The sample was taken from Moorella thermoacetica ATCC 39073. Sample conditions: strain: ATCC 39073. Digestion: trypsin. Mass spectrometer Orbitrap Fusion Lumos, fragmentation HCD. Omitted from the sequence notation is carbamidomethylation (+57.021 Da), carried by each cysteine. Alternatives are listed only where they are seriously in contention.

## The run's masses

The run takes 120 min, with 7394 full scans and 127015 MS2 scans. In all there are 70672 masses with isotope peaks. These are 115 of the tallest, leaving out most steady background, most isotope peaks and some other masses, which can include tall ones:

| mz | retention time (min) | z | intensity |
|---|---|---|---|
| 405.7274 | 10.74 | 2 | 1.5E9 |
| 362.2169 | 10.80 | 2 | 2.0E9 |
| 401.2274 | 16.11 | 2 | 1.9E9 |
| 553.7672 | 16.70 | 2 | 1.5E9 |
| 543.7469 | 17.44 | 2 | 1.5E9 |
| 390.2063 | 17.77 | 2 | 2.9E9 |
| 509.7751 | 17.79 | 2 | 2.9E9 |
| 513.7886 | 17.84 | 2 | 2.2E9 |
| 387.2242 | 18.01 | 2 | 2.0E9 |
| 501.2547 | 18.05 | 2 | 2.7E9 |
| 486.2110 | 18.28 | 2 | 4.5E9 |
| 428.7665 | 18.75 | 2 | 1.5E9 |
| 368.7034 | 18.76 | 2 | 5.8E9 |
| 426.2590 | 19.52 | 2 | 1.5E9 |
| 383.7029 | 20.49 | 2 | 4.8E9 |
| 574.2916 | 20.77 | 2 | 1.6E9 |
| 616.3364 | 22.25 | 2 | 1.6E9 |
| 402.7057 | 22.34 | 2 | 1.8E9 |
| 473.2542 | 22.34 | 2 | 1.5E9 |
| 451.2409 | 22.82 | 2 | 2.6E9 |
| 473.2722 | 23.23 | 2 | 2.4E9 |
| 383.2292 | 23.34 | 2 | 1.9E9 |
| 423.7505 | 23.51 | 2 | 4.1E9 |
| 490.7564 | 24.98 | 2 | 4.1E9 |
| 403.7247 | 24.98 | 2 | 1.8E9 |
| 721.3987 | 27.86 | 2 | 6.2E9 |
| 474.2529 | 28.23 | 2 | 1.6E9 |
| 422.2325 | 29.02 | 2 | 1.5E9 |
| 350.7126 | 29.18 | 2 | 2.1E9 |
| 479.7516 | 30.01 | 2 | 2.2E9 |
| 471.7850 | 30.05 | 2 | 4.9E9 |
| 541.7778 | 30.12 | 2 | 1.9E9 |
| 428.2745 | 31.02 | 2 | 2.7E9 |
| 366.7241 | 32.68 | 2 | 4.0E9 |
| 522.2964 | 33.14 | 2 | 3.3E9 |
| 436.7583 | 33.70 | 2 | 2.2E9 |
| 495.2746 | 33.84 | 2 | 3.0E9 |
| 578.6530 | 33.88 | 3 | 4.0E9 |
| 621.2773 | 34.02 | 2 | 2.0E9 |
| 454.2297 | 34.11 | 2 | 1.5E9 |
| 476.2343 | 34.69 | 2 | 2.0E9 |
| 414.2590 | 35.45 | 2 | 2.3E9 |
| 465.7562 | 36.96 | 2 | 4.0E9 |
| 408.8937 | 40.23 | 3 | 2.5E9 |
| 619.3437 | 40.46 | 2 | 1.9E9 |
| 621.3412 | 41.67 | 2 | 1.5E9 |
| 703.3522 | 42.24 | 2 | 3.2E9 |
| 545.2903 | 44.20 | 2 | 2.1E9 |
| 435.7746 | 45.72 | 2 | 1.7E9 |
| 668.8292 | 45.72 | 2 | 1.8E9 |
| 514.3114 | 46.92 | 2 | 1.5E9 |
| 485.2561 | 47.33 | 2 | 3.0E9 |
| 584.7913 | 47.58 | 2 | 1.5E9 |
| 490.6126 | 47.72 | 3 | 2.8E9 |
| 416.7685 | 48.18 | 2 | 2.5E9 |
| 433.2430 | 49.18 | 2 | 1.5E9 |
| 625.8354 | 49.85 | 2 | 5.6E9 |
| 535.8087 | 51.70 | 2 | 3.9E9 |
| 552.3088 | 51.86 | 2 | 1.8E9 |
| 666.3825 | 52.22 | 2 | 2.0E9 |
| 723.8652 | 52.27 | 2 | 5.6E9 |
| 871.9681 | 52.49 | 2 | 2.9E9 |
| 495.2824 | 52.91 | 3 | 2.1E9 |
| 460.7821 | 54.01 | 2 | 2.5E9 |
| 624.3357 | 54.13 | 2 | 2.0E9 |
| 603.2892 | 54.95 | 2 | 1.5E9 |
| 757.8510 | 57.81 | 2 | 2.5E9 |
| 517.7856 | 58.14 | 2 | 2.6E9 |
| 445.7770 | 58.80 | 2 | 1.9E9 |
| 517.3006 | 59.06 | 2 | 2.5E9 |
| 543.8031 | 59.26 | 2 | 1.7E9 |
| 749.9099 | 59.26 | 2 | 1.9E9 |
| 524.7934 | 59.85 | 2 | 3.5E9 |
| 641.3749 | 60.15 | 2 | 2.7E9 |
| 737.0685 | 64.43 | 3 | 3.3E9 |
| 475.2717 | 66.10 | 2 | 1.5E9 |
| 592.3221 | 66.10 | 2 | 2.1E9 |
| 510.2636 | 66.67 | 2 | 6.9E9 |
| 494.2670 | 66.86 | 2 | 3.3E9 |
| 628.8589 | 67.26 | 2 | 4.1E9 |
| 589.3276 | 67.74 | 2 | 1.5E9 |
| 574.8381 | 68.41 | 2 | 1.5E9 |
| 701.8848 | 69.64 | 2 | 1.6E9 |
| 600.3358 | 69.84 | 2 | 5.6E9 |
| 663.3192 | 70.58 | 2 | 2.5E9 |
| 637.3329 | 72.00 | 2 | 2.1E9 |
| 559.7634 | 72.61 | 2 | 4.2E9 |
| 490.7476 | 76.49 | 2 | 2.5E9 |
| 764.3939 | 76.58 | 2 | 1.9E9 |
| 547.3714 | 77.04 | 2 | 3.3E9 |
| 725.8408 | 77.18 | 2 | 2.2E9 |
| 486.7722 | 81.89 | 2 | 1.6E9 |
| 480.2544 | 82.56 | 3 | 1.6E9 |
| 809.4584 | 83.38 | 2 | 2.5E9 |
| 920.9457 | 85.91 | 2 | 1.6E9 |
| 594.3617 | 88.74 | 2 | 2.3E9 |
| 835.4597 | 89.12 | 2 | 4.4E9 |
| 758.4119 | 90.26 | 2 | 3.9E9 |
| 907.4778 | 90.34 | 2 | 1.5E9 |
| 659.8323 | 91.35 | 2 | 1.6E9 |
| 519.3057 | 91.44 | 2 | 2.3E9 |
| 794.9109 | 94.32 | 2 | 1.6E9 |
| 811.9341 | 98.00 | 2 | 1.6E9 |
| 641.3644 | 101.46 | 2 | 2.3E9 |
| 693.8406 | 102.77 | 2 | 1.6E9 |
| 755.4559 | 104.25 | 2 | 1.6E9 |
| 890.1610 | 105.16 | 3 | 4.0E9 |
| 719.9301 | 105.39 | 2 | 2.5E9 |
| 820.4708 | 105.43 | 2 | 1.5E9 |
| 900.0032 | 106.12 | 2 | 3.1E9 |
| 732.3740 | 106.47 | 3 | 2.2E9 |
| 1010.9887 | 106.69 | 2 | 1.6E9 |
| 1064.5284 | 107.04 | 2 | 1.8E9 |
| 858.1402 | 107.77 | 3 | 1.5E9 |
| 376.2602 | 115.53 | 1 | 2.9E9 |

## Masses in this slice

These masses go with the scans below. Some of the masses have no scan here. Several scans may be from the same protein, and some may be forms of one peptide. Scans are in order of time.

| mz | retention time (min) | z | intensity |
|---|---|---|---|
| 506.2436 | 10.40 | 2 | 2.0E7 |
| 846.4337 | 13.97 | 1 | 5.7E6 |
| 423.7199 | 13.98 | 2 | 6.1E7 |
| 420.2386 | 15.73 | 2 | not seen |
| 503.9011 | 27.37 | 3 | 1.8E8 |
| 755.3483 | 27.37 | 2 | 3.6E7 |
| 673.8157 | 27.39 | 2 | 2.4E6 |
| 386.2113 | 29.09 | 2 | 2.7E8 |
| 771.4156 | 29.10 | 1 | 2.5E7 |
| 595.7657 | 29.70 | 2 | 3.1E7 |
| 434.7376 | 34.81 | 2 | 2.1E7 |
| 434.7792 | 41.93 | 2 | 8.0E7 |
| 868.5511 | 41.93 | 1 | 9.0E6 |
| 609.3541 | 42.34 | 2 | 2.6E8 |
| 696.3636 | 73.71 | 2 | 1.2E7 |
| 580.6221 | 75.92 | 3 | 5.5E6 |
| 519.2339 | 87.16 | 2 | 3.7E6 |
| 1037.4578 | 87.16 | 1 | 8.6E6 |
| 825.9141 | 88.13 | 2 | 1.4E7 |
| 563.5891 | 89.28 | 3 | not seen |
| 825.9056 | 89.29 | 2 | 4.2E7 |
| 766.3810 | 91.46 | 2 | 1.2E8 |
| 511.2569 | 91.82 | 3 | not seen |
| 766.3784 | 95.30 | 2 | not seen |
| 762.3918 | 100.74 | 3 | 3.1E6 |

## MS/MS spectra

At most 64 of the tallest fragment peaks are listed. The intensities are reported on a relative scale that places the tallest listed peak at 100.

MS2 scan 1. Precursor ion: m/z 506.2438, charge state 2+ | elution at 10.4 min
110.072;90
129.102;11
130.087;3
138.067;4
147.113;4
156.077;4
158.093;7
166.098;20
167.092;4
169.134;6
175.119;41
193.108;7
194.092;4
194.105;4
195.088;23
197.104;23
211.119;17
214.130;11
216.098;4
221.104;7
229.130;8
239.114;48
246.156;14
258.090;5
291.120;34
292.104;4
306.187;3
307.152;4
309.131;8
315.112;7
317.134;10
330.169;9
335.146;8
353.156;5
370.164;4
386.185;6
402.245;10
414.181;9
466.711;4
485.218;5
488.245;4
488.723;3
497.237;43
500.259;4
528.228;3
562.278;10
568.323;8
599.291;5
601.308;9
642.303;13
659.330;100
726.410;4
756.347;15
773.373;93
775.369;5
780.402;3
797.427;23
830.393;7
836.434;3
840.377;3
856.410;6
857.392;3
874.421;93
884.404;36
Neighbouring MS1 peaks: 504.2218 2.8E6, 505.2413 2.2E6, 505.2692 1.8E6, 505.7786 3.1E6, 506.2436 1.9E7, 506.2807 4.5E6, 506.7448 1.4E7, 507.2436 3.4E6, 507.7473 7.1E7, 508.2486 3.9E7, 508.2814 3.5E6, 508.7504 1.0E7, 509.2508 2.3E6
Assigned peaks: 175.119 (y1 +R); 246.156 (y2 +A); 402.245 (y4 +GV); 562.278 (y5 +C); 659.330 (y6 +P); 330.169 (y6^2+); 773.373 (y7 +N); 874.421 (y8 +T); 239.114 (b2 +HT); 353.156 (b3 +N); 158.093 (y1-NH3); 229.130 (y2-NH3); 642.303 (y6-NH3); 756.347 (y7-NH3); 856.410 (y8-H2O); 857.392 (y8-NH3); 221.104 (b2-H2O); 335.146 (b3-H2O); 211.119 (a2); 497.237 (precursor-H2O^2+); 216.098 (internal TN); 258.090 (internal PC); 315.112 (internal PCG); 414.181 (internal PCGV); 485.218 (internal PCGVA); 110.072 (H immonium)
Candidate: HTNPCGVAR
Confidence: 99%
Alternatives: none
Source protein: Bifunctional purine biosynthesis protein PurH (purH, Q2RGU9)

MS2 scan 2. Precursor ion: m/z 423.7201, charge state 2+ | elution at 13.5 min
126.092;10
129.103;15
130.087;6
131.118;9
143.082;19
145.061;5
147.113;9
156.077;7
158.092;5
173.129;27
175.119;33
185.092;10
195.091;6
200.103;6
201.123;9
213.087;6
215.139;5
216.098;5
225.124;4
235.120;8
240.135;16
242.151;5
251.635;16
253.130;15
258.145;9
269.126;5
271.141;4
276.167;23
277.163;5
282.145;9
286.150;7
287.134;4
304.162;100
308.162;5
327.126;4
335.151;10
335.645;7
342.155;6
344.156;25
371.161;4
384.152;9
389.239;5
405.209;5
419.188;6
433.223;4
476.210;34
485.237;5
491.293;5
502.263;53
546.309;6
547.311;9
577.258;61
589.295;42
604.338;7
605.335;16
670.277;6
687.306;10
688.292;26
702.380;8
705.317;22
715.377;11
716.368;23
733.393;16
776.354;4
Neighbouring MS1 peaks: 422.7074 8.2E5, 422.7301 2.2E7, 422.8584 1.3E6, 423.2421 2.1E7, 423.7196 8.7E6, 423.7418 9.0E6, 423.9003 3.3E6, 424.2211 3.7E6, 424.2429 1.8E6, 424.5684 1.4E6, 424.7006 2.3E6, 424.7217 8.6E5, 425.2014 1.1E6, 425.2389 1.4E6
Assigned peaks: 175.119 (y1 +R); 276.167 (y2 +T); 405.209 (y3 +E); 502.263 (y4 +P); 251.635 (y4^2+); 589.295 (y5 +S); 702.380 (y6 +L); 145.061 (b2 +GS); 258.145 (b3 +L); 158.092 (y1-NH3); 485.237 (y4-NH3); 240.135 (b3-H2O)
Candidate: GSLSPETR
Confidence: 99%
Alternatives: none
Source protein: Bifunctional purine biosynthesis protein PurH (purH, Q2RGU9)

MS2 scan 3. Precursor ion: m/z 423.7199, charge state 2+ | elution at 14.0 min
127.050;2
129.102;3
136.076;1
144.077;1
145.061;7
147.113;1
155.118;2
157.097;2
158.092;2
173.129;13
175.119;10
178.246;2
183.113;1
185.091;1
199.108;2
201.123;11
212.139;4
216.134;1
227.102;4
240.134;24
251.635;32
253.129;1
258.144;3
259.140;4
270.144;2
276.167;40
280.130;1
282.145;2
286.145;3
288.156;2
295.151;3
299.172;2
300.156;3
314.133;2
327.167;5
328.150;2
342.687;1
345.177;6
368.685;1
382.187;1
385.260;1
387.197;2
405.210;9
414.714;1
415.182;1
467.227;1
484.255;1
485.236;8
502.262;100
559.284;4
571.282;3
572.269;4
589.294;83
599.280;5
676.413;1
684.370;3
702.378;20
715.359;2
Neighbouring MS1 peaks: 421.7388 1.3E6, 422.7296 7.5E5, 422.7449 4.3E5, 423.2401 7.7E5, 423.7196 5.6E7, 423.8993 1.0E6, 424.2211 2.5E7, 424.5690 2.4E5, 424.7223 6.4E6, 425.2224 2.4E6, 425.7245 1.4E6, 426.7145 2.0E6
The same precursor as scan 2 and at about the same time. Recurring here: scan 2's b3, y1, y2, y3, y4, y4^2+, y5 and y6.
Assigned peaks: 175.119 (y1 +R); 276.167 (y2 +T); 405.210 (y3 +E); 502.262 (y4 +P); 251.635 (y4^2+); 589.294 (y5 +S); 295.151 (y5^2+); 702.378 (y6 +L); 145.061 (b2 +GS); 258.144 (b3 +L); 345.177 (b4 +S); 158.092 (y1-NH3); 259.140 (y2-NH3); 387.197 (y3-H2O); 484.255 (y4-H2O); 485.236 (y4-NH3); 572.269 (y5-NH3); 286.145 (y5-H2O^2+); 684.370 (y6-H2O); 342.687 (y6-H2O^2+); 127.050 (b2-H2O); 240.134 (b3-H2O); 327.167 (b4-H2O); 414.714 (precursor-H2O^2+); 157.097 (internal SP-CO); 173.129 (internal SL-CO); 183.113 (internal SL-H2O); 185.091 (internal SP); 199.108 (internal PE-CO); 201.123 (internal SL); 227.102 (internal PE); 270.144 (internal SLS-H2O); 288.156 (internal SLS); 314.133 (internal SPE); 328.150 (internal PET); 415.182 (internal SPET)
Candidate: GSLSPETR
Confidence: 99%
Alternatives: none
Source protein: Bifunctional purine biosynthesis protein PurH (purH, Q2RGU9)

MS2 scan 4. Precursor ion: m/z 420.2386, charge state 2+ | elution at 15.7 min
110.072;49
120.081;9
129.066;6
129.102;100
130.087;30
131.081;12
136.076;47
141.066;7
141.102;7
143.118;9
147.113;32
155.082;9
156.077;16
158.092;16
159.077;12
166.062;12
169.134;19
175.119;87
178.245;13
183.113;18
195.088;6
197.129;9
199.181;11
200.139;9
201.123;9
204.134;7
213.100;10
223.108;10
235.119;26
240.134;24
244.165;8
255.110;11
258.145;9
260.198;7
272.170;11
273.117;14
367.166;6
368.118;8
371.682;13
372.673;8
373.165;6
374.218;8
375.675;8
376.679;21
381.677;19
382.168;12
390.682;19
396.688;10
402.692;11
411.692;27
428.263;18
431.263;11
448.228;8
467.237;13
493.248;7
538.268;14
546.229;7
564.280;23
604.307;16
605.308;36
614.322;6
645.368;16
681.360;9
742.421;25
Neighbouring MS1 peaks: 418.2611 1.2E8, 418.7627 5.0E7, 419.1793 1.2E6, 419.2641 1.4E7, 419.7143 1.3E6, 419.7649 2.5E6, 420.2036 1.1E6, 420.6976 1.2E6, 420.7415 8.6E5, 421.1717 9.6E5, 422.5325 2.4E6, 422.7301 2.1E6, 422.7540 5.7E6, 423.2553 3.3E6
Assigned peaks: 175.119 (y1 +R); 374.218 (y4 +AGA); 645.368 (y7 +GTL); 742.421 (y8 +P); 158.092 (y1-NH3)
Candidate: PPGTLAGAR
Confidence: 65%
Alternatives: none
Source protein: Bifunctional purine biosynthesis protein PurH (purH, Q2RGU9), if the peptide is right

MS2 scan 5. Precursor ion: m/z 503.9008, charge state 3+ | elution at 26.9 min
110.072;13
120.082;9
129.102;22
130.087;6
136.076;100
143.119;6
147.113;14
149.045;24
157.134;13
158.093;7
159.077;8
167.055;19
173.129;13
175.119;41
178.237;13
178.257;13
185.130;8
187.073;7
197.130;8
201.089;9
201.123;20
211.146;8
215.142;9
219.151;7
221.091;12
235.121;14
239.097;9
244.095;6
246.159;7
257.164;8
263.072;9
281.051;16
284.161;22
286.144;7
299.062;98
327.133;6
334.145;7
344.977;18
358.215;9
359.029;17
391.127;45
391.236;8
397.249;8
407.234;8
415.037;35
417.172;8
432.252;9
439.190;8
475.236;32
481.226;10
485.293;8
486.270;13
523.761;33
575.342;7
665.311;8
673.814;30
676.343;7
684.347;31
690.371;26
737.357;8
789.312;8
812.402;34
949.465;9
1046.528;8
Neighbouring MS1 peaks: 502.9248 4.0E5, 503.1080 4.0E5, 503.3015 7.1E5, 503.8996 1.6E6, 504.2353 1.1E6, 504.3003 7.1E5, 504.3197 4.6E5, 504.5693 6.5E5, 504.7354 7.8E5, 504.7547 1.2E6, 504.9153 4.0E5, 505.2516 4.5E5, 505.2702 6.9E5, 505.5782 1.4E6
Assigned peaks: 175.119 (y1 +R); 684.347 (y6); 812.402 (y7 +Q); 949.465 (y8 +H); 475.236 (y8^2+); 1046.528 (y9 +P); 523.761 (y9^2+); 673.814 (y12^2+ +GEN); 221.091 (b2 +YG); 158.093 (y1-NH3); 110.072 (H immonium); 120.082 (F immonium); 136.076 (Y immonium)
Candidate: YGENPHQGAAFYR
Confidence: 99%
Alternatives: none
Source protein: Bifunctional purine biosynthesis protein PurH (purH, Q2RGU9)

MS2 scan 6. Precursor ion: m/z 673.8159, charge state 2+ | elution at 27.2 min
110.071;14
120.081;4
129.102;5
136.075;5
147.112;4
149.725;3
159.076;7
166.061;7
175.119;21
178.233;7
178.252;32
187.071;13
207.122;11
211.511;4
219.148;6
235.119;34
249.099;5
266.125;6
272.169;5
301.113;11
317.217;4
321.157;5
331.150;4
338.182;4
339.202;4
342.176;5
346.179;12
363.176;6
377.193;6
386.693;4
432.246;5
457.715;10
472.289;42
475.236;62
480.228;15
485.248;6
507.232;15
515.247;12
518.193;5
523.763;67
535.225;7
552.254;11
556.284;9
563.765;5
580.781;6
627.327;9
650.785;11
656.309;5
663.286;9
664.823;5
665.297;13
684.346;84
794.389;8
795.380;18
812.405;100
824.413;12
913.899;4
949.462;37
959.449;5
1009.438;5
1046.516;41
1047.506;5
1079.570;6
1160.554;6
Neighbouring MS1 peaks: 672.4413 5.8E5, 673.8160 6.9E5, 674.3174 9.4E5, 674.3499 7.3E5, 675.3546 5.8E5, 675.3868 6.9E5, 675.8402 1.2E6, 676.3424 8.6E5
Compared with scan 5, this peptide measures about 163.06 Da lighter. The two peak together, so the shorter may have broken off the longer in the ion source. Shared peaks include that scan's y1, y6, y7, y8, y8^2+, y9 and y9^2+.
Assigned peaks: 175.119 (y1 +R); 338.182 (y2 +Y); 485.248 (y3 +F); 556.284 (y4 +A); 627.327 (y5 +A); 684.346 (y6 +G); 812.405 (y7 +Q); 949.462 (y8 +H); 475.236 (y8^2+); 1046.516 (y9 +P); 523.763 (y9^2+); 1160.554 (y10 +N); 580.781 (y10^2+); 187.071 (b2 +GE); 301.113 (b3 +N); 535.225 (b5 +PH); 663.286 (b6 +Q); 1009.438 (b10); 321.157 (y2-NH3); 795.380 (y7-NH3); 515.247 (y9-NH3^2+); 518.193 (b5-NH3); 159.076 (a2); 507.232 (a5); 665.297 (precursor-NH3^2+); 207.122 (internal PH-CO); 235.119 (internal PH); 266.125 (internal HQ); 363.176 (internal PHQ); 110.071 (H immonium); 120.081 (F immonium); 136.075 (Y immonium)
Candidate: GENPHQGAAFYR
Confidence: 99%
Alternatives: none
Source protein: Bifunctional purine biosynthesis protein PurH (purH, Q2RGU9)

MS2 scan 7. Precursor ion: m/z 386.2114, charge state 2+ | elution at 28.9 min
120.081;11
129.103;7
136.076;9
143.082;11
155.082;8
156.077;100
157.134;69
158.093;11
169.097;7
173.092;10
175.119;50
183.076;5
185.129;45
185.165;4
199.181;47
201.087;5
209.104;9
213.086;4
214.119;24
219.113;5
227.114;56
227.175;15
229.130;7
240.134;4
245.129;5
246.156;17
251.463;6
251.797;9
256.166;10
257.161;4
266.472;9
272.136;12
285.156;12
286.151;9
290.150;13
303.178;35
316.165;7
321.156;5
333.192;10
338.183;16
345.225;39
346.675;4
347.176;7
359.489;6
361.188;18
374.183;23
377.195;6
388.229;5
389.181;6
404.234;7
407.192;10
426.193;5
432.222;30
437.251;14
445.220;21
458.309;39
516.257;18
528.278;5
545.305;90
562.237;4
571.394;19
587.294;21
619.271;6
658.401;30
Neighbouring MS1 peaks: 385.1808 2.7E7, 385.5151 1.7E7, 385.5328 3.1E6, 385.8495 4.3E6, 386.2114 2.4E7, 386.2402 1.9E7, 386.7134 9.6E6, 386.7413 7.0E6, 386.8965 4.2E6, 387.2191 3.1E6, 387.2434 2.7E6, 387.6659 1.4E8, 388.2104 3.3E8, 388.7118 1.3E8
Assigned peaks: 156.077 (y1 +H); 227.114 (y2 +A); 374.183 (y3 +F); 445.220 (y4 +A); 516.257 (y5 +A); 587.294 (y6 +A); 185.129 (b2 +LA); 256.166 (b3 +A); 545.305 (b6 +AAF); 209.104 (y2-H2O); 157.134 (a2); 143.082 (internal AA); 214.119 (internal AAA); 219.113 (internal AF); 285.156 (internal AAAA); 290.150 (internal AAF); 361.188 (internal AAAF); 120.081 (F immonium)
Candidate: LAAAAFAH
Confidence: 99%
Alternatives: none
Source protein: Bifunctional purine biosynthesis protein PurH (purH, Q2RGU9)

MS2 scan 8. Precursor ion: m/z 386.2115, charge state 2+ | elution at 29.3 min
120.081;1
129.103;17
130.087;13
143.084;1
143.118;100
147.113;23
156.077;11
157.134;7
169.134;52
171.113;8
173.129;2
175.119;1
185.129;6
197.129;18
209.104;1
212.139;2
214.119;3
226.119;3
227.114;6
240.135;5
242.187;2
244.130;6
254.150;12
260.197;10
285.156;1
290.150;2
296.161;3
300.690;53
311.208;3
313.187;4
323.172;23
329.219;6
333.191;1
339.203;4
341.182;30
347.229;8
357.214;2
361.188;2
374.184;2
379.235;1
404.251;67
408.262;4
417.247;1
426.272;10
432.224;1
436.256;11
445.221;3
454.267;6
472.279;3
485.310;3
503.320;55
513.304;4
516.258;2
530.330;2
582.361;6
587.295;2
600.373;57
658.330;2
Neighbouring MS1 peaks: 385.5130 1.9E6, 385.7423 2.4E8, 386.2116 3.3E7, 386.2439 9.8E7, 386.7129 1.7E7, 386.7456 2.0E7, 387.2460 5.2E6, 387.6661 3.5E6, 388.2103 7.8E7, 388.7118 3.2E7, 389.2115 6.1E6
Same precursor as scan 7 and at about the same time. Recurring here: that scan's b2, y1, y2, y3, y4, y5 and y6.
Assigned peaks: 156.077 (y1 +H); 227.114 (y2 +A); 374.184 (y3 +F); 445.221 (y4 +A); 516.258 (y5 +A); 587.295 (y6 +A); 658.330 (y7 +A); 185.129 (b2 +LA); 209.104 (y2-H2O); 157.134 (a2); 120.081 (F immonium)
Candidate: LAAAAFAH
Confidence: 90%
Alternatives: none
Source protein: Bifunctional purine biosynthesis protein PurH (purH, Q2RGU9)

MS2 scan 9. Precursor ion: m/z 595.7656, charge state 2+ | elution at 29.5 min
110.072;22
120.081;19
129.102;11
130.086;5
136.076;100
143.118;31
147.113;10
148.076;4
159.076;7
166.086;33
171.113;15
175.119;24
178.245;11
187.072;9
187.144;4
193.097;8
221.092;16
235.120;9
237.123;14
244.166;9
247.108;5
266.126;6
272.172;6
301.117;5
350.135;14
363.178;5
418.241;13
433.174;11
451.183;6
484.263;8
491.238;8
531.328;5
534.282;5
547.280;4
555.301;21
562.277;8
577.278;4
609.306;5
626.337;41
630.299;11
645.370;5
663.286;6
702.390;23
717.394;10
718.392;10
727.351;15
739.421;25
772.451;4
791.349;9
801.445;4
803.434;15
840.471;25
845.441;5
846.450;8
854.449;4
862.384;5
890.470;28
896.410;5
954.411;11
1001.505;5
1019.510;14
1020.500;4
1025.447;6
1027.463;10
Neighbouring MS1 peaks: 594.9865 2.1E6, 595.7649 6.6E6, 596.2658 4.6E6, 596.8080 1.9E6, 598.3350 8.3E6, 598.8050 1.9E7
Compared with scan 5, the neutral mass is about 319.16 Da lighter. Recurring here: that scan's b2. Moved by the same mass: that scan's y8 to 630.299 (y6 here), y9 to 727.351 (y7 here).
Assigned peaks: 166.086 (y1 +F); 237.123 (y2 +A); 630.299 (y6); 727.351 (y7 +P); 1027.463 (y10 +GEN); 221.092 (b2 +YG); 350.135 (b3 +E); 954.411 (b9); 1025.447 (b10 +A); 148.076 (y1-H2O); 193.097 (a2); 301.117 (internal GEN); 363.178 (internal PHQ); 491.238 (internal PHQGA); 562.277 (internal PHQGAA); 110.072 (H immonium); 120.081 (F immonium); 136.076 (Y immonium)
Candidate: YGENPHQGAAF
Confidence: 99%
Alternatives: none
Source protein: Bifunctional purine biosynthesis protein PurH (purH, Q2RGU9)

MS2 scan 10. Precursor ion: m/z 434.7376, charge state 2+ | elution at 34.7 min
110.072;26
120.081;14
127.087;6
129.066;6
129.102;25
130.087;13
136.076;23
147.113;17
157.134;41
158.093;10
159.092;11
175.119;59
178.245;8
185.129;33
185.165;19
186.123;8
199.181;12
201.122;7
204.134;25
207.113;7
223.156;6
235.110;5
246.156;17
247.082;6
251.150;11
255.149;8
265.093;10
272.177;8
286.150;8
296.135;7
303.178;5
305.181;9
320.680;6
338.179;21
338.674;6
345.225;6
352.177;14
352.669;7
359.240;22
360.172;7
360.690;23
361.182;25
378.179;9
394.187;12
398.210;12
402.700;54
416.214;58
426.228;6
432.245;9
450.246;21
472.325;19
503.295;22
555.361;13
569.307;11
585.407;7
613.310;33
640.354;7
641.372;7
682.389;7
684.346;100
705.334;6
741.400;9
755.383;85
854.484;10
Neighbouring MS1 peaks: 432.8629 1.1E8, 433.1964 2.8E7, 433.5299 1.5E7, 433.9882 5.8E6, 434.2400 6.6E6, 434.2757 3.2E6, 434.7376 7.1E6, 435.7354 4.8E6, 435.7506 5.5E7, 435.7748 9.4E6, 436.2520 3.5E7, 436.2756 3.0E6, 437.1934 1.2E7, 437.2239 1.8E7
Assigned peaks: 175.119 (y1 +R); 303.178 (y2 +Q); 450.246 (y3 +F); 613.310 (y4 +Y); 684.346 (y5 +A); 755.383 (y6 +A); 185.129 (b2 +IA); 158.093 (y1-NH3); 286.150 (y2-NH3); 157.134 (a2); 426.228 (precursor-NH3^2+); 120.081 (F immonium); 136.076 (Y immonium)
Candidate: IAAYFQR
Confidence: 99%
Alternatives: none
Source protein: Bifunctional purine biosynthesis protein PurH (purH, Q2RGU9)

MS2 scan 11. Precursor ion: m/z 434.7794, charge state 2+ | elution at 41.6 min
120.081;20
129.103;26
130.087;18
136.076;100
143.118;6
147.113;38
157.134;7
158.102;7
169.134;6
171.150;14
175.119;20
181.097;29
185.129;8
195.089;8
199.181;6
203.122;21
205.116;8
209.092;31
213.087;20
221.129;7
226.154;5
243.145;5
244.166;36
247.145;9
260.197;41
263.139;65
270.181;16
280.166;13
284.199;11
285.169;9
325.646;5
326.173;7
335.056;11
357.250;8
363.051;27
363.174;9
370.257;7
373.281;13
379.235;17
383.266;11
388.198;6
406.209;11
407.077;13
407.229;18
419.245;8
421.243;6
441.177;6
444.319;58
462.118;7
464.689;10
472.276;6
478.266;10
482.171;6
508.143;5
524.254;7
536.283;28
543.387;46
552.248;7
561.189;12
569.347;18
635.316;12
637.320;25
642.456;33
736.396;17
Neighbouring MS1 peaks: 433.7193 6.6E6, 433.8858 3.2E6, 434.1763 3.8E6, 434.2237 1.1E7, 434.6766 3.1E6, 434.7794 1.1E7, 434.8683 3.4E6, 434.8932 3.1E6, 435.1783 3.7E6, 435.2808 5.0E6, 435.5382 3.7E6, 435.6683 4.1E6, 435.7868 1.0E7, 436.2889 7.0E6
Assigned peaks: 147.113 (y1 +K); 260.197 (y2 +I); 373.281 (y3 +I); 444.319 (y4 +A); 543.387 (y5 +V); 642.456 (y6 +V); 370.257 (y7^2+ +P); 326.173 (b3 +EPV); 129.103 (y1-H2O); 130.087 (y1-NH3); 209.092 (b2-H2O); 407.229 (b4-H2O); 478.266 (b5-H2O); 270.181 (internal VVA); 284.199 (internal VAI); 383.266 (internal VVAI)
Candidate: EPVVAIIK
Confidence: 99%
Alternatives: none
Source protein: Bifunctional purine biosynthesis protein PurH (purH, Q2RGU9)

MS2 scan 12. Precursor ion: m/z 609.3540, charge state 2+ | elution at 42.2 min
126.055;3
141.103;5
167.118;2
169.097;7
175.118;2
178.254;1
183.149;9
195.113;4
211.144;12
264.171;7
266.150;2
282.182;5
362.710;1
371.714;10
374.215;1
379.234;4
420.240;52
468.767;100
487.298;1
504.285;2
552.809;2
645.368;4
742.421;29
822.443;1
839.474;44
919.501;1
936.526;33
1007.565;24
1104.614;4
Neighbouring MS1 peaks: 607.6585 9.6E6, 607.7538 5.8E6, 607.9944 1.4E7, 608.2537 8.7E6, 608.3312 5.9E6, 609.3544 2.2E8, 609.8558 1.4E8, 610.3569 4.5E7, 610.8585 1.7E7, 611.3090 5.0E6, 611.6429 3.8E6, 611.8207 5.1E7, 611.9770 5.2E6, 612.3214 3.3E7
Assigned peaks: 175.118 (y1 +R); 374.215 (y4 +AGA); 487.298 (y5 +L); 645.368 (y7 +GT); 742.421 (y8 +P); 371.714 (y8^2+); 839.474 (y9 +P); 420.240 (y9^2+); 936.526 (y10 +P); 468.767 (y10^2+); 1007.565 (y11 +A); 504.285 (y11^2+); 1104.614 (y12 +P); 552.809 (y12^2+); 211.144 (b2 +LP); 282.182 (b3 +A); 379.234 (b4 +P); 362.710 (y8-H2O^2+); 822.443 (y9-NH3); 919.501 (y10-NH3); 264.171 (b3-H2O); 183.149 (a2); 141.103 (internal PA-CO); 167.118 (internal PP-CO); 169.097 (internal PA); 195.113 (internal PP); 266.150 (internal PAP)
Candidate: LPAPPPGTLAGAR
Confidence: 99%
Alternatives: none
Source protein: Bifunctional purine biosynthesis protein PurH (purH, Q2RGU9)

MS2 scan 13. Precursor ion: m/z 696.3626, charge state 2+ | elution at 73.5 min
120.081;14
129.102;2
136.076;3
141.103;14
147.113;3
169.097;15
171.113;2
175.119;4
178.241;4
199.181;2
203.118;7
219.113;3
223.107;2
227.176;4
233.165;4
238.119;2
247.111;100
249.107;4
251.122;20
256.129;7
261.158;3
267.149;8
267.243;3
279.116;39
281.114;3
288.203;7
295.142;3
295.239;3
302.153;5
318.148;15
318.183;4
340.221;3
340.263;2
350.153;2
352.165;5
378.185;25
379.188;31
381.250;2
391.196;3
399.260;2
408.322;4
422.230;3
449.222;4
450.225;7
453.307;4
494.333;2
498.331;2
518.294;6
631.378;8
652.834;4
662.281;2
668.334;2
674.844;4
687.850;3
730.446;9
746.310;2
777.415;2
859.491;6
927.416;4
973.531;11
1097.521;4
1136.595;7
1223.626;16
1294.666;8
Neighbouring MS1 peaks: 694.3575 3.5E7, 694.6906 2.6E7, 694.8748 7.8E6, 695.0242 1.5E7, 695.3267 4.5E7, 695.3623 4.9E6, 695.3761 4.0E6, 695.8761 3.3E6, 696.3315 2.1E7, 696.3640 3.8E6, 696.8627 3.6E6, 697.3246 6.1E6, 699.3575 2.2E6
Assigned peaks: 175.119 (y1 +R); 288.203 (y2 +L); 518.294 (y4 +TE); 631.378 (y5 +L); 730.446 (y6 +V); 859.491 (y7 +E); 973.531 (y8 +N); 1136.595 (y9 +Y); 1223.626 (y10 +S); 1294.666 (y11 +A); 169.097 (b2 +PA); 256.129 (b3 +S); 662.281 (b6 +YNE); 238.119 (b3-H2O); 141.103 (a2); 687.850 (precursor-NH3^2+); 136.076 (Y immonium)
Candidate: PASYNEVLTELR
Confidence: 99%
Alternatives: none
Source protein: Bifunctional purine biosynthesis protein PurH (purH, Q2RGU9)

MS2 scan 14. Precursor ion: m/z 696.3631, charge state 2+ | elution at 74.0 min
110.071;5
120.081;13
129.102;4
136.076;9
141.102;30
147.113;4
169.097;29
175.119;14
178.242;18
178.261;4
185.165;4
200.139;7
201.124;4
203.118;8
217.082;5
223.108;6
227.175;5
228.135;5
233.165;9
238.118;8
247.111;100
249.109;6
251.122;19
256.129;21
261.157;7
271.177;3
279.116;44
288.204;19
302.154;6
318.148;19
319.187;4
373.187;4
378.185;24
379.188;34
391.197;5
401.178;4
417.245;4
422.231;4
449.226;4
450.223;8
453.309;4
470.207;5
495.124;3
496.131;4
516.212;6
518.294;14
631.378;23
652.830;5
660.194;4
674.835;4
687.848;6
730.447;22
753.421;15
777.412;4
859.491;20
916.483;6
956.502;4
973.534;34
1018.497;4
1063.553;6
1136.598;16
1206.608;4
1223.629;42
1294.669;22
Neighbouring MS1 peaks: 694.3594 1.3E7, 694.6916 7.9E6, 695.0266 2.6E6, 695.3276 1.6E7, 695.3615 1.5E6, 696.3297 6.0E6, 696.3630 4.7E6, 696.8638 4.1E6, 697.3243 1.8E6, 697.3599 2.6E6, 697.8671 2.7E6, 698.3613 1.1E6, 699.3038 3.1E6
The same precursor as scan 13. Shared peaks include that scan's y4, y5, y6, y7, y8, y9, y10 and y11.
Assigned peaks: 175.119 (y1 +R); 288.204 (y2 +L); 417.245 (y3 +E); 518.294 (y4 +T); 631.378 (y5 +L); 730.447 (y6 +V); 859.491 (y7 +E); 973.534 (y8 +N); 1136.598 (y9 +Y); 1223.629 (y10 +S); 1294.669 (y11 +A); 169.097 (b2 +PA); 256.129 (b3 +S); 271.177 (y2-NH3); 956.502 (y8-NH3); 1206.608 (y10-NH3); 238.118 (b3-H2O); 516.212 (b5-NH3); 141.102 (a2); 228.135 (a3); 687.848 (precursor-NH3^2+); 136.076 (Y immonium)
Candidate: PASYNEVLTELR
Confidence: 99%
Alternatives: none
Source protein: Bifunctional purine biosynthesis protein PurH (purH, Q2RGU9)

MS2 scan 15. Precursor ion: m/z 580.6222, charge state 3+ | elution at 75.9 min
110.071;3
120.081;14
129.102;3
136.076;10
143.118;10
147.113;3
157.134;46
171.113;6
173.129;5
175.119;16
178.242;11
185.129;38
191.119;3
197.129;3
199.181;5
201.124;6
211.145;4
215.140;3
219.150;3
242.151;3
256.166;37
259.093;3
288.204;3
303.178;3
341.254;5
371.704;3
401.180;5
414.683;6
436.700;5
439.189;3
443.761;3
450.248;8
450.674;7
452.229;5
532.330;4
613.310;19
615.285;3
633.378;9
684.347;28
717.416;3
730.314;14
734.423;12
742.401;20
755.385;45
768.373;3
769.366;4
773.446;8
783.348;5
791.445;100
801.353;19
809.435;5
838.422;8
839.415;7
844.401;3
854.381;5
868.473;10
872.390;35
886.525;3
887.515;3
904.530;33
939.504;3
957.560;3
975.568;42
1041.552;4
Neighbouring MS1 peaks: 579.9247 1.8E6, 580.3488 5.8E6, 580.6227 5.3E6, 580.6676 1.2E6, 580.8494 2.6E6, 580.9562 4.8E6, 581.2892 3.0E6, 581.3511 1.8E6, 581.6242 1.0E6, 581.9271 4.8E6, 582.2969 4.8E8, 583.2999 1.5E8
Compared with scan 10, the neutral mass is about 871.38 Da heavier. Recurring here: that scan's y1, y2, y3, y4, y5 and y6.
Assigned peaks: 175.119 (y1 +R); 303.178 (y2 +Q); 450.248 (y3 +F); 613.310 (y4 +Y); 684.347 (y5 +A); 755.385 (y6 +A); 868.473 (y7 +I); 939.504 (y8 +A); 452.229 (b5); 615.285 (b6 +Y); 730.314 (b7 +D); 801.353 (b8 +A); 401.180 (b8^2+); 872.390 (b9 +A); 436.700 (b9^2+); 783.348 (b8-H2O); 854.381 (b9-H2O); 844.401 (a9); 256.166 (internal AAI); 110.071 (H immonium); 120.081 (F immonium); 136.076 (Y immonium)
Candidate: AHTAAYDAAIAAYFQR
Confidence: 99%
Alternatives: none
Source protein: Bifunctional purine biosynthesis protein PurH (purH, Q2RGU9)

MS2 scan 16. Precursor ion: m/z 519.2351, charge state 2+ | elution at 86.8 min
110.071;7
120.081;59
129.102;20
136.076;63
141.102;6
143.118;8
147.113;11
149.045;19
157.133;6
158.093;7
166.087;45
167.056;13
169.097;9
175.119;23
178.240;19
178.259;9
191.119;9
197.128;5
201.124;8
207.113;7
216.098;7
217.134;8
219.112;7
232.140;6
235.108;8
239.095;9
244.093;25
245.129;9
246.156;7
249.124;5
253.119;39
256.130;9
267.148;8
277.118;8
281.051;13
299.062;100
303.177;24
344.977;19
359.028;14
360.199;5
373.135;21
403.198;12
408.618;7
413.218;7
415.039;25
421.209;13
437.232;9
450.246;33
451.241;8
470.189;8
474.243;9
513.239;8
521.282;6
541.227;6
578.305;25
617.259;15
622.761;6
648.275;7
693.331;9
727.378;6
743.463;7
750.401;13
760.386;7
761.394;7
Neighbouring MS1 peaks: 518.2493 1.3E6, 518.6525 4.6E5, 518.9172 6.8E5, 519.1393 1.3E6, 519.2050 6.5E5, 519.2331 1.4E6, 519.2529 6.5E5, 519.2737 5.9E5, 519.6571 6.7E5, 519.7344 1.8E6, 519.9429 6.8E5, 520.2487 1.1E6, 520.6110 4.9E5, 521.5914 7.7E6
Assigned peaks: 166.087 (y1 +F); 253.119 (y2 +S); 421.209 (y4 +PA); 244.093 (b2 +NE); 373.135 (b3 +E); 470.189 (b4 +P); 617.259 (b5 +F); 235.108 (y2-H2O); 403.198 (y4-H2O); 216.098 (a2); 256.130 (internal PAS); 413.218 (internal PFPA); 120.081 (F immonium)
Candidate: NEEPFPASF
Confidence: 99%
Alternatives: none
Source protein: Bifunctional purine biosynthesis protein PurH (purH, Q2RGU9)

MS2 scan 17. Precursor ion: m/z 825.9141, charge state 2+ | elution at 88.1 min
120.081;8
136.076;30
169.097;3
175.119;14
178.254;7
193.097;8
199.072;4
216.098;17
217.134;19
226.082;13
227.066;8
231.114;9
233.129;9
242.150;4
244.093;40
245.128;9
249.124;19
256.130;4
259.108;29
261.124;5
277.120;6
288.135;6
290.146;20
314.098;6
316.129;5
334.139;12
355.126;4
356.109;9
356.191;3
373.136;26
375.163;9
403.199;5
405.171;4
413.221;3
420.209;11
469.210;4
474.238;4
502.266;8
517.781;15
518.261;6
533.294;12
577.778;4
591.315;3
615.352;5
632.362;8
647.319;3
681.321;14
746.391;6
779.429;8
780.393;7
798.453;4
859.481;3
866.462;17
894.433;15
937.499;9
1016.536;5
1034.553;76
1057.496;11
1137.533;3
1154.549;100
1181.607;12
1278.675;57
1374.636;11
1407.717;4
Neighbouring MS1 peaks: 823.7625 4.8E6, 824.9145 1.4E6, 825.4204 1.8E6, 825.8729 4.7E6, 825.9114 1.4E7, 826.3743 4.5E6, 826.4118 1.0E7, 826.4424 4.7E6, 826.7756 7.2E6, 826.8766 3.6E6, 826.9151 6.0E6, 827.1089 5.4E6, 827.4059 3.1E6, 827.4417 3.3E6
Against scan 16, this peptide measures about 613.36 Da heavier. Shared peaks include that scan's b2 and b3. Shifted by that mass: scan 16's y1 to 779.429 (y7 here), y2 to 866.462 (y8 here), y4 to 1034.553 (y10 here).
Assigned peaks: 420.209 (y4); 533.294 (y5 +L); 632.362 (y6 +V); 779.429 (y7 +F); 866.462 (y8 +S); 937.499 (y9 +A); 1034.553 (y10 +P); 517.781 (y10^2+); 591.315 (y11^2+ +F); 1278.675 (y12 +P); 1407.717 (y13 +E); 244.093 (b2 +NE); 373.136 (b3 +E); 1016.536 (y10-H2O); 226.082 (b2-H2O); 227.066 (b2-NH3); 355.126 (b3-H2O); 356.109 (b3-NH3); 216.098 (a2); 169.097 (internal PA); 217.134 (internal PF-CO); 245.128 (internal PF); 256.130 (internal PAS); 403.199 (internal FPAS); 413.221 (internal PFPA); 502.266 (internal PASFV); 615.352 (internal PASFVL); 647.319 (internal PFPASF); 120.081 (F immonium)
Candidate: NEEPFPASFVLSGEK
Confidence: 90%
Alternatives: none
Source protein: Bifunctional purine biosynthesis protein PurH (purH, Q2RGU9)

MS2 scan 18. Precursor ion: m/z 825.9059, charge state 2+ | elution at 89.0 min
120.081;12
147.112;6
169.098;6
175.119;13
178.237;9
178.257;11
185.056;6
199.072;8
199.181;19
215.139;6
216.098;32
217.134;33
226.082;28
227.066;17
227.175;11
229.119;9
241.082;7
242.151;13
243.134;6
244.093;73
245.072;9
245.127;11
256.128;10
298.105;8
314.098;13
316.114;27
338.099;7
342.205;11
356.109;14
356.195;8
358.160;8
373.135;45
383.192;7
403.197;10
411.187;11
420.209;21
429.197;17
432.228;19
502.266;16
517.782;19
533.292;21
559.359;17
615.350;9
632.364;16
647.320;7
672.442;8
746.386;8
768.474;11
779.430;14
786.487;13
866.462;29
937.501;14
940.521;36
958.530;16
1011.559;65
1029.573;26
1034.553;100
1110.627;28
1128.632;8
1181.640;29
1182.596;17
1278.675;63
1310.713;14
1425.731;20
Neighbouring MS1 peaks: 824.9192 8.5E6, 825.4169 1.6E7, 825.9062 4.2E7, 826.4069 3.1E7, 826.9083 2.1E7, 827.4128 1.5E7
Same precursor as scan 17. Shared peaks include scan 17's y5, y6, y7, y8, y9, y10, y10^2+ and y12.
Assigned peaks: 147.112 (y1 +K); 420.209 (y4 +SGE); 533.292 (y5 +L); 632.364 (y6 +V); 779.430 (y7 +F); 866.462 (y8 +S); 937.501 (y9 +A); 1034.553 (y10 +P); 517.782 (y10^2+); 1278.675 (y12 +PF); 244.093 (b2 +NE); 373.135 (b3 +E); 226.082 (b2-H2O); 227.066 (b2-NH3); 356.109 (b3-NH3); 216.098 (a2); 169.098 (internal PA); 217.134 (internal PF-CO); 245.127 (internal PF); 256.128 (internal PAS); 403.197 (internal FPAS); 502.266 (internal PASFV); 615.350 (internal PASFVL); 647.320 (internal PFPASF); 120.081 (F immonium)
Candidate: NEEPFPASFVLSGEK
Confidence: 99%
Alternatives: none
Source protein: Bifunctional purine biosynthesis protein PurH (purH, Q2RGU9)

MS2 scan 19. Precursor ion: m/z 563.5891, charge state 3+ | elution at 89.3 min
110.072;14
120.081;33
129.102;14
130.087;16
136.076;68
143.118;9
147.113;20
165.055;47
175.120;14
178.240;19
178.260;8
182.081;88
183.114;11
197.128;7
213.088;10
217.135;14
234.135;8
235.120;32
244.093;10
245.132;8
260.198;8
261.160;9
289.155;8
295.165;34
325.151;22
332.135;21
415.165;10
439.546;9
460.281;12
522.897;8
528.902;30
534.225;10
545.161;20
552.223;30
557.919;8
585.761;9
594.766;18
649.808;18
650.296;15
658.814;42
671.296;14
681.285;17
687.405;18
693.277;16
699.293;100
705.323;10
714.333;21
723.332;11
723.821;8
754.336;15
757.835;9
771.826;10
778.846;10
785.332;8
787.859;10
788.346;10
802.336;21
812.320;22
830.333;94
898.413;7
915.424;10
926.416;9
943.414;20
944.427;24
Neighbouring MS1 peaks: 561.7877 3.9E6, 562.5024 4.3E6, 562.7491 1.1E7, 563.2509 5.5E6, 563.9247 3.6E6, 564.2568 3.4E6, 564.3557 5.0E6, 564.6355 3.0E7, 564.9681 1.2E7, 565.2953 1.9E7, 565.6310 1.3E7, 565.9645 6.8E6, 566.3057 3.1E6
Assigned peaks: 147.113 (y1 +K); 658.814 (y12^2+); 439.546 (y12^3+); 723.332 (y13^2+ +E); 787.859 (y14^2+ +E); 244.093 (b2 +NE); 129.102 (y1-H2O); 130.087 (y1-NH3); 649.808 (y12-H2O^2+); 650.296 (y12-NH3^2+); 714.333 (y13-H2O^2+); 778.846 (y14-H2O^2+); 557.919 (precursor-NH3^3+); 120.081 (F immonium)
Candidate: NEEPFPASFVLSGEK with a calcium ion in place of two protons (+37.947 Da) (unlocalised)
Confidence: 40%
Alternatives: none
Source protein: Bifunctional purine biosynthesis protein PurH (purH, Q2RGU9), if the peptide is right

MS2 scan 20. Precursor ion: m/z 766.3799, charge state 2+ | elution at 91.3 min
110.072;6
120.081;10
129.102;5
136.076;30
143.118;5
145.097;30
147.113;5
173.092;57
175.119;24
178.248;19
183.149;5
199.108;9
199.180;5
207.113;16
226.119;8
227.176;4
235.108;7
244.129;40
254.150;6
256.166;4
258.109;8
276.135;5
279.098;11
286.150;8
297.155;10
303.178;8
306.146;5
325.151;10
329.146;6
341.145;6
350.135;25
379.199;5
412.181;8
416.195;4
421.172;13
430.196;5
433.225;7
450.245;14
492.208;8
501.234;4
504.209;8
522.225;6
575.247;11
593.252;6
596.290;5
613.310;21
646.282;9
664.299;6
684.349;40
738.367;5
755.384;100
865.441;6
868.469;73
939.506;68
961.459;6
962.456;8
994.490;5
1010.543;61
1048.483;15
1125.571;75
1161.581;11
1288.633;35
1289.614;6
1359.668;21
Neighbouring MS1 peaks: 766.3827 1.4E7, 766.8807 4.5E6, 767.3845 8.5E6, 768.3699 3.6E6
Relative to scan 15, this peptide measures about 208.10 Da lighter. Shared peaks include scan 15's y1, y2, y3, y4, y5, y6, y7 and y8. Shifted by that mass: scan 15's b5 to 244.129 (b3 here), b7 to 522.225 (b5 here), b8 to 593.252 (b6 here), b9 to 664.299 (b7 here).
Assigned peaks: 175.119 (y1 +R); 303.178 (y2 +Q); 450.245 (y3 +F); 613.310 (y4 +Y); 684.349 (y5 +A); 755.384 (y6 +A); 868.469 (y7 +I); 939.506 (y8 +A); 1010.543 (y9 +A); 1125.571 (y10 +D); 1288.633 (y11 +Y); 1359.668 (y12 +A); 173.092 (b2 +TA); 244.129 (b3 +A); 522.225 (b5 +YD); 593.252 (b6 +A); 664.299 (b7 +A); 286.150 (y2-NH3); 226.119 (b3-H2O); 504.209 (b5-H2O); 575.247 (b6-H2O); 646.282 (b7-H2O); 145.097 (a2); 207.113 (internal AY-CO); 235.108 (internal AY); 256.166 (internal AAI); 258.109 (internal DAA); 276.135 (internal FQ); 279.098 (internal YD); 306.146 (internal AAY); 350.135 (internal AYD); 421.172 (internal AAYD); 120.081 (F immonium); 136.076 (Y immonium)
Candidate: TAAYDAAIAAYFQR
Confidence: 99%
Alternatives: none
Source protein: Bifunctional purine biosynthesis protein PurH (purH, Q2RGU9)

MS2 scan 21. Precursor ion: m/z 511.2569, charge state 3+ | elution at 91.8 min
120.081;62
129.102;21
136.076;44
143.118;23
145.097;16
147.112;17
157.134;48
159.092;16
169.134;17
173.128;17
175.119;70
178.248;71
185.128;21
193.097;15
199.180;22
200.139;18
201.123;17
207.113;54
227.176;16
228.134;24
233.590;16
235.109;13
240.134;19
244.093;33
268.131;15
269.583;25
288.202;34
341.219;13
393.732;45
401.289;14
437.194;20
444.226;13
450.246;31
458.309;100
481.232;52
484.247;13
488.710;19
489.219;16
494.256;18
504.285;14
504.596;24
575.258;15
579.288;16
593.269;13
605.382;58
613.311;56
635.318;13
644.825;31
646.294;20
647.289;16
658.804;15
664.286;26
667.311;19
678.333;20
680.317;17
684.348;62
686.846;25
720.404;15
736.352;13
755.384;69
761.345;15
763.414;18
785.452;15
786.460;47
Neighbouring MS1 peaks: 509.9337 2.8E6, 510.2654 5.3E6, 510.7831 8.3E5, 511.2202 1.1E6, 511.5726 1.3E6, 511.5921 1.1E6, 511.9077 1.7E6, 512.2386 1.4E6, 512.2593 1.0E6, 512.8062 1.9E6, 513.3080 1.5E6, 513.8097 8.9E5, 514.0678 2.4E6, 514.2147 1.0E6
Same neutral mass as scan 20, in a different charge state. Shared peaks include scan 20's y1, y3, y4, y5 and y6.
Assigned peaks: 175.119 (y1 +R); 450.246 (y3 +FQ); 613.311 (y4 +Y); 684.348 (y5 +A); 755.384 (y6 +A); 644.825 (y11^2+); 145.097 (a2); 120.081 (F immonium); 136.076 (Y immonium)
Candidate: TAAYDAAIAAYFQR
Confidence: 99%
Alternatives: none
Source protein: Bifunctional purine biosynthesis protein PurH (purH, Q2RGU9)

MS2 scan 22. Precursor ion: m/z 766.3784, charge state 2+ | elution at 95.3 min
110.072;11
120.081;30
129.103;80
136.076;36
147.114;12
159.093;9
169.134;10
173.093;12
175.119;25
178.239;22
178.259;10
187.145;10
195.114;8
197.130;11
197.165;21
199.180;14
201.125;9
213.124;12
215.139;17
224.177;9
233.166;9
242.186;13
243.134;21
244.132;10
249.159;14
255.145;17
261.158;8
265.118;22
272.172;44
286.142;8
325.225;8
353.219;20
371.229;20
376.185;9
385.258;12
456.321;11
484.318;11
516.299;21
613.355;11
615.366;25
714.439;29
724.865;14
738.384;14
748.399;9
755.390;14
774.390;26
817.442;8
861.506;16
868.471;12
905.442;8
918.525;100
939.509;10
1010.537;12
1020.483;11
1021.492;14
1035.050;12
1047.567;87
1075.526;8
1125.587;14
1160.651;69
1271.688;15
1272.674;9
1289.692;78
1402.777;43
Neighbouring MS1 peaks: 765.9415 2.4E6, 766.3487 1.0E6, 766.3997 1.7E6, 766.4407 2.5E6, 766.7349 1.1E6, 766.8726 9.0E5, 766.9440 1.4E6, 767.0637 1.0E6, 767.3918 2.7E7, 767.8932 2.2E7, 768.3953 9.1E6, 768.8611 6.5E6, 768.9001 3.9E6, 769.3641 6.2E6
Same precursor as scan 20, but 4 min later. Recurring here: that scan's b2, b3, y1, y6, y7, y8, y9 and y10.
Assigned peaks: 175.119 (y1 +R); 755.390 (y6); 868.471 (y7 +I); 939.509 (y8 +A); 1010.537 (y9 +A); 1125.587 (y10 +D); 173.093 (b2 +TA); 244.132 (b3 +A); 120.081 (F immonium); 136.076 (Y immonium)
Candidate: TAAYDAAIAAYFQR
Confidence: 90%
Alternatives: none
Source protein: Bifunctional purine biosynthesis protein PurH (purH, Q2RGU9)

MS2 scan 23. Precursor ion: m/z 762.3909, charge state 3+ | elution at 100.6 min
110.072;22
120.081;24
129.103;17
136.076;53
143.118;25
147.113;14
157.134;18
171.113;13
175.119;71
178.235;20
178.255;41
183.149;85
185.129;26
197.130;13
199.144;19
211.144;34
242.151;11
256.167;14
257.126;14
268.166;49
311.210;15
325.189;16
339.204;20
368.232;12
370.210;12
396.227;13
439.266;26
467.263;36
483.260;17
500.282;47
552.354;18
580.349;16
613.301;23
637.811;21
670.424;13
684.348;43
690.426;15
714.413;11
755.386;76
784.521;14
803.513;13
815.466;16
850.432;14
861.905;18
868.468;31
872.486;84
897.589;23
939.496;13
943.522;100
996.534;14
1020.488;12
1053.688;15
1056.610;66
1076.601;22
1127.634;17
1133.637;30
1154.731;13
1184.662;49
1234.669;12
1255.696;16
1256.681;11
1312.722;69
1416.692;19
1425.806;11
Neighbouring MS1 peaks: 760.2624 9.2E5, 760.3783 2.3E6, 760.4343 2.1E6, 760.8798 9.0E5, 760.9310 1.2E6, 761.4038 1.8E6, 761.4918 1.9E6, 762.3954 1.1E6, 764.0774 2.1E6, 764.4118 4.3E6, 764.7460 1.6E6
Assigned peaks: 175.119 (y1 +R); 684.348 (y5); 755.386 (y6 +A); 868.468 (y7 +I); 939.496 (y8 +A); 185.129 (b2 +LA); 256.167 (b3 +A); 996.534 (b11); 637.811 (b13^2+ +YD); 1416.692 (b15 +AA); 157.134 (a2); 110.072 (H immonium); 120.081 (F immonium); 136.076 (Y immonium)
Candidate: LAAAAFAHTAAYDAAIAAYFQR isolated at M+1
Confidence: 90%
Alternatives: none
Source protein: Bifunctional purine biosynthesis protein PurH (purH, Q2RGU9)

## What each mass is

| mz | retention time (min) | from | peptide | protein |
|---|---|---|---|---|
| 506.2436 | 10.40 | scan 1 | HTNPCGVAR | purH |
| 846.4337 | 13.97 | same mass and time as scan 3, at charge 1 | GSLSPETR | purH |
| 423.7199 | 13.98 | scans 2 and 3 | GSLSPETR | purH |
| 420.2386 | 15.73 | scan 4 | PPGTLAGAR (uncertain) | purH, if the peptide is right |
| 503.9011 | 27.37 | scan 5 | YGENPHQGAAFYR | purH |
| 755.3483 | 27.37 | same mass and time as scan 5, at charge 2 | YGENPHQGAAFYR | purH |
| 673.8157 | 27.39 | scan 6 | GENPHQGAAFYR | purH |
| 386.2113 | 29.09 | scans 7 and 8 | LAAAAFAH | purH |
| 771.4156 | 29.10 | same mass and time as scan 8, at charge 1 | LAAAAFAH | purH |
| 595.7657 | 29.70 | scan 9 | YGENPHQGAAF | purH |
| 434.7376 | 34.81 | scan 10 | IAAYFQR | purH |
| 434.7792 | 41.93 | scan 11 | EPVVAIIK | purH |
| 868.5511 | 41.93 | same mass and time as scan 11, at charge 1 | EPVVAIIK | purH |
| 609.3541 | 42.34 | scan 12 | LPAPPPGTLAGAR | purH |
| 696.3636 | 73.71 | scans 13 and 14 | PASYNEVLTELR | purH |
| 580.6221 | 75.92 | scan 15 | AHTAAYDAAIAAYFQR | purH |
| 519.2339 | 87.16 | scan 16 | NEEPFPASF | purH |
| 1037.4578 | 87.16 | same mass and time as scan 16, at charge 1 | NEEPFPASF | purH |
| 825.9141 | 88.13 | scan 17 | NEEPFPASFVLSGEK | purH |
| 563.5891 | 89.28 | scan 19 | NEEPFPASFVLSGEK + a calcium ion in place of two protons (+37.947 Da) (site open) (only a guess) | purH, if the peptide is right |
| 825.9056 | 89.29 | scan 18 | NEEPFPASFVLSGEK | purH |
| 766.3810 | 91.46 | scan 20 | TAAYDAAIAAYFQR | purH |
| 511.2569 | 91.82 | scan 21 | TAAYDAAIAAYFQR | purH |
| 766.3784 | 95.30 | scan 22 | TAAYDAAIAAYFQR | purH |
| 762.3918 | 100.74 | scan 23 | LAAAAFAHTAAYDAAIAAYFQR isolated at M+1 | purH |

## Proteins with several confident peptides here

- Scans 1, 2, 3, 5, 6, 7, 8, 9, 10, 11, 12, 13, 14, 15, 16, 17, 18, 20, 21, 22 and 23: 15 peptides of Bifunctional purine biosynthesis protein PurH (purH, Q2RGU9). These scans cover residues 146-157, 160-167, 170-191, 195-209, 215-240 and 267-283 of its 513 residues. Scans 4 and 19 may belong here too.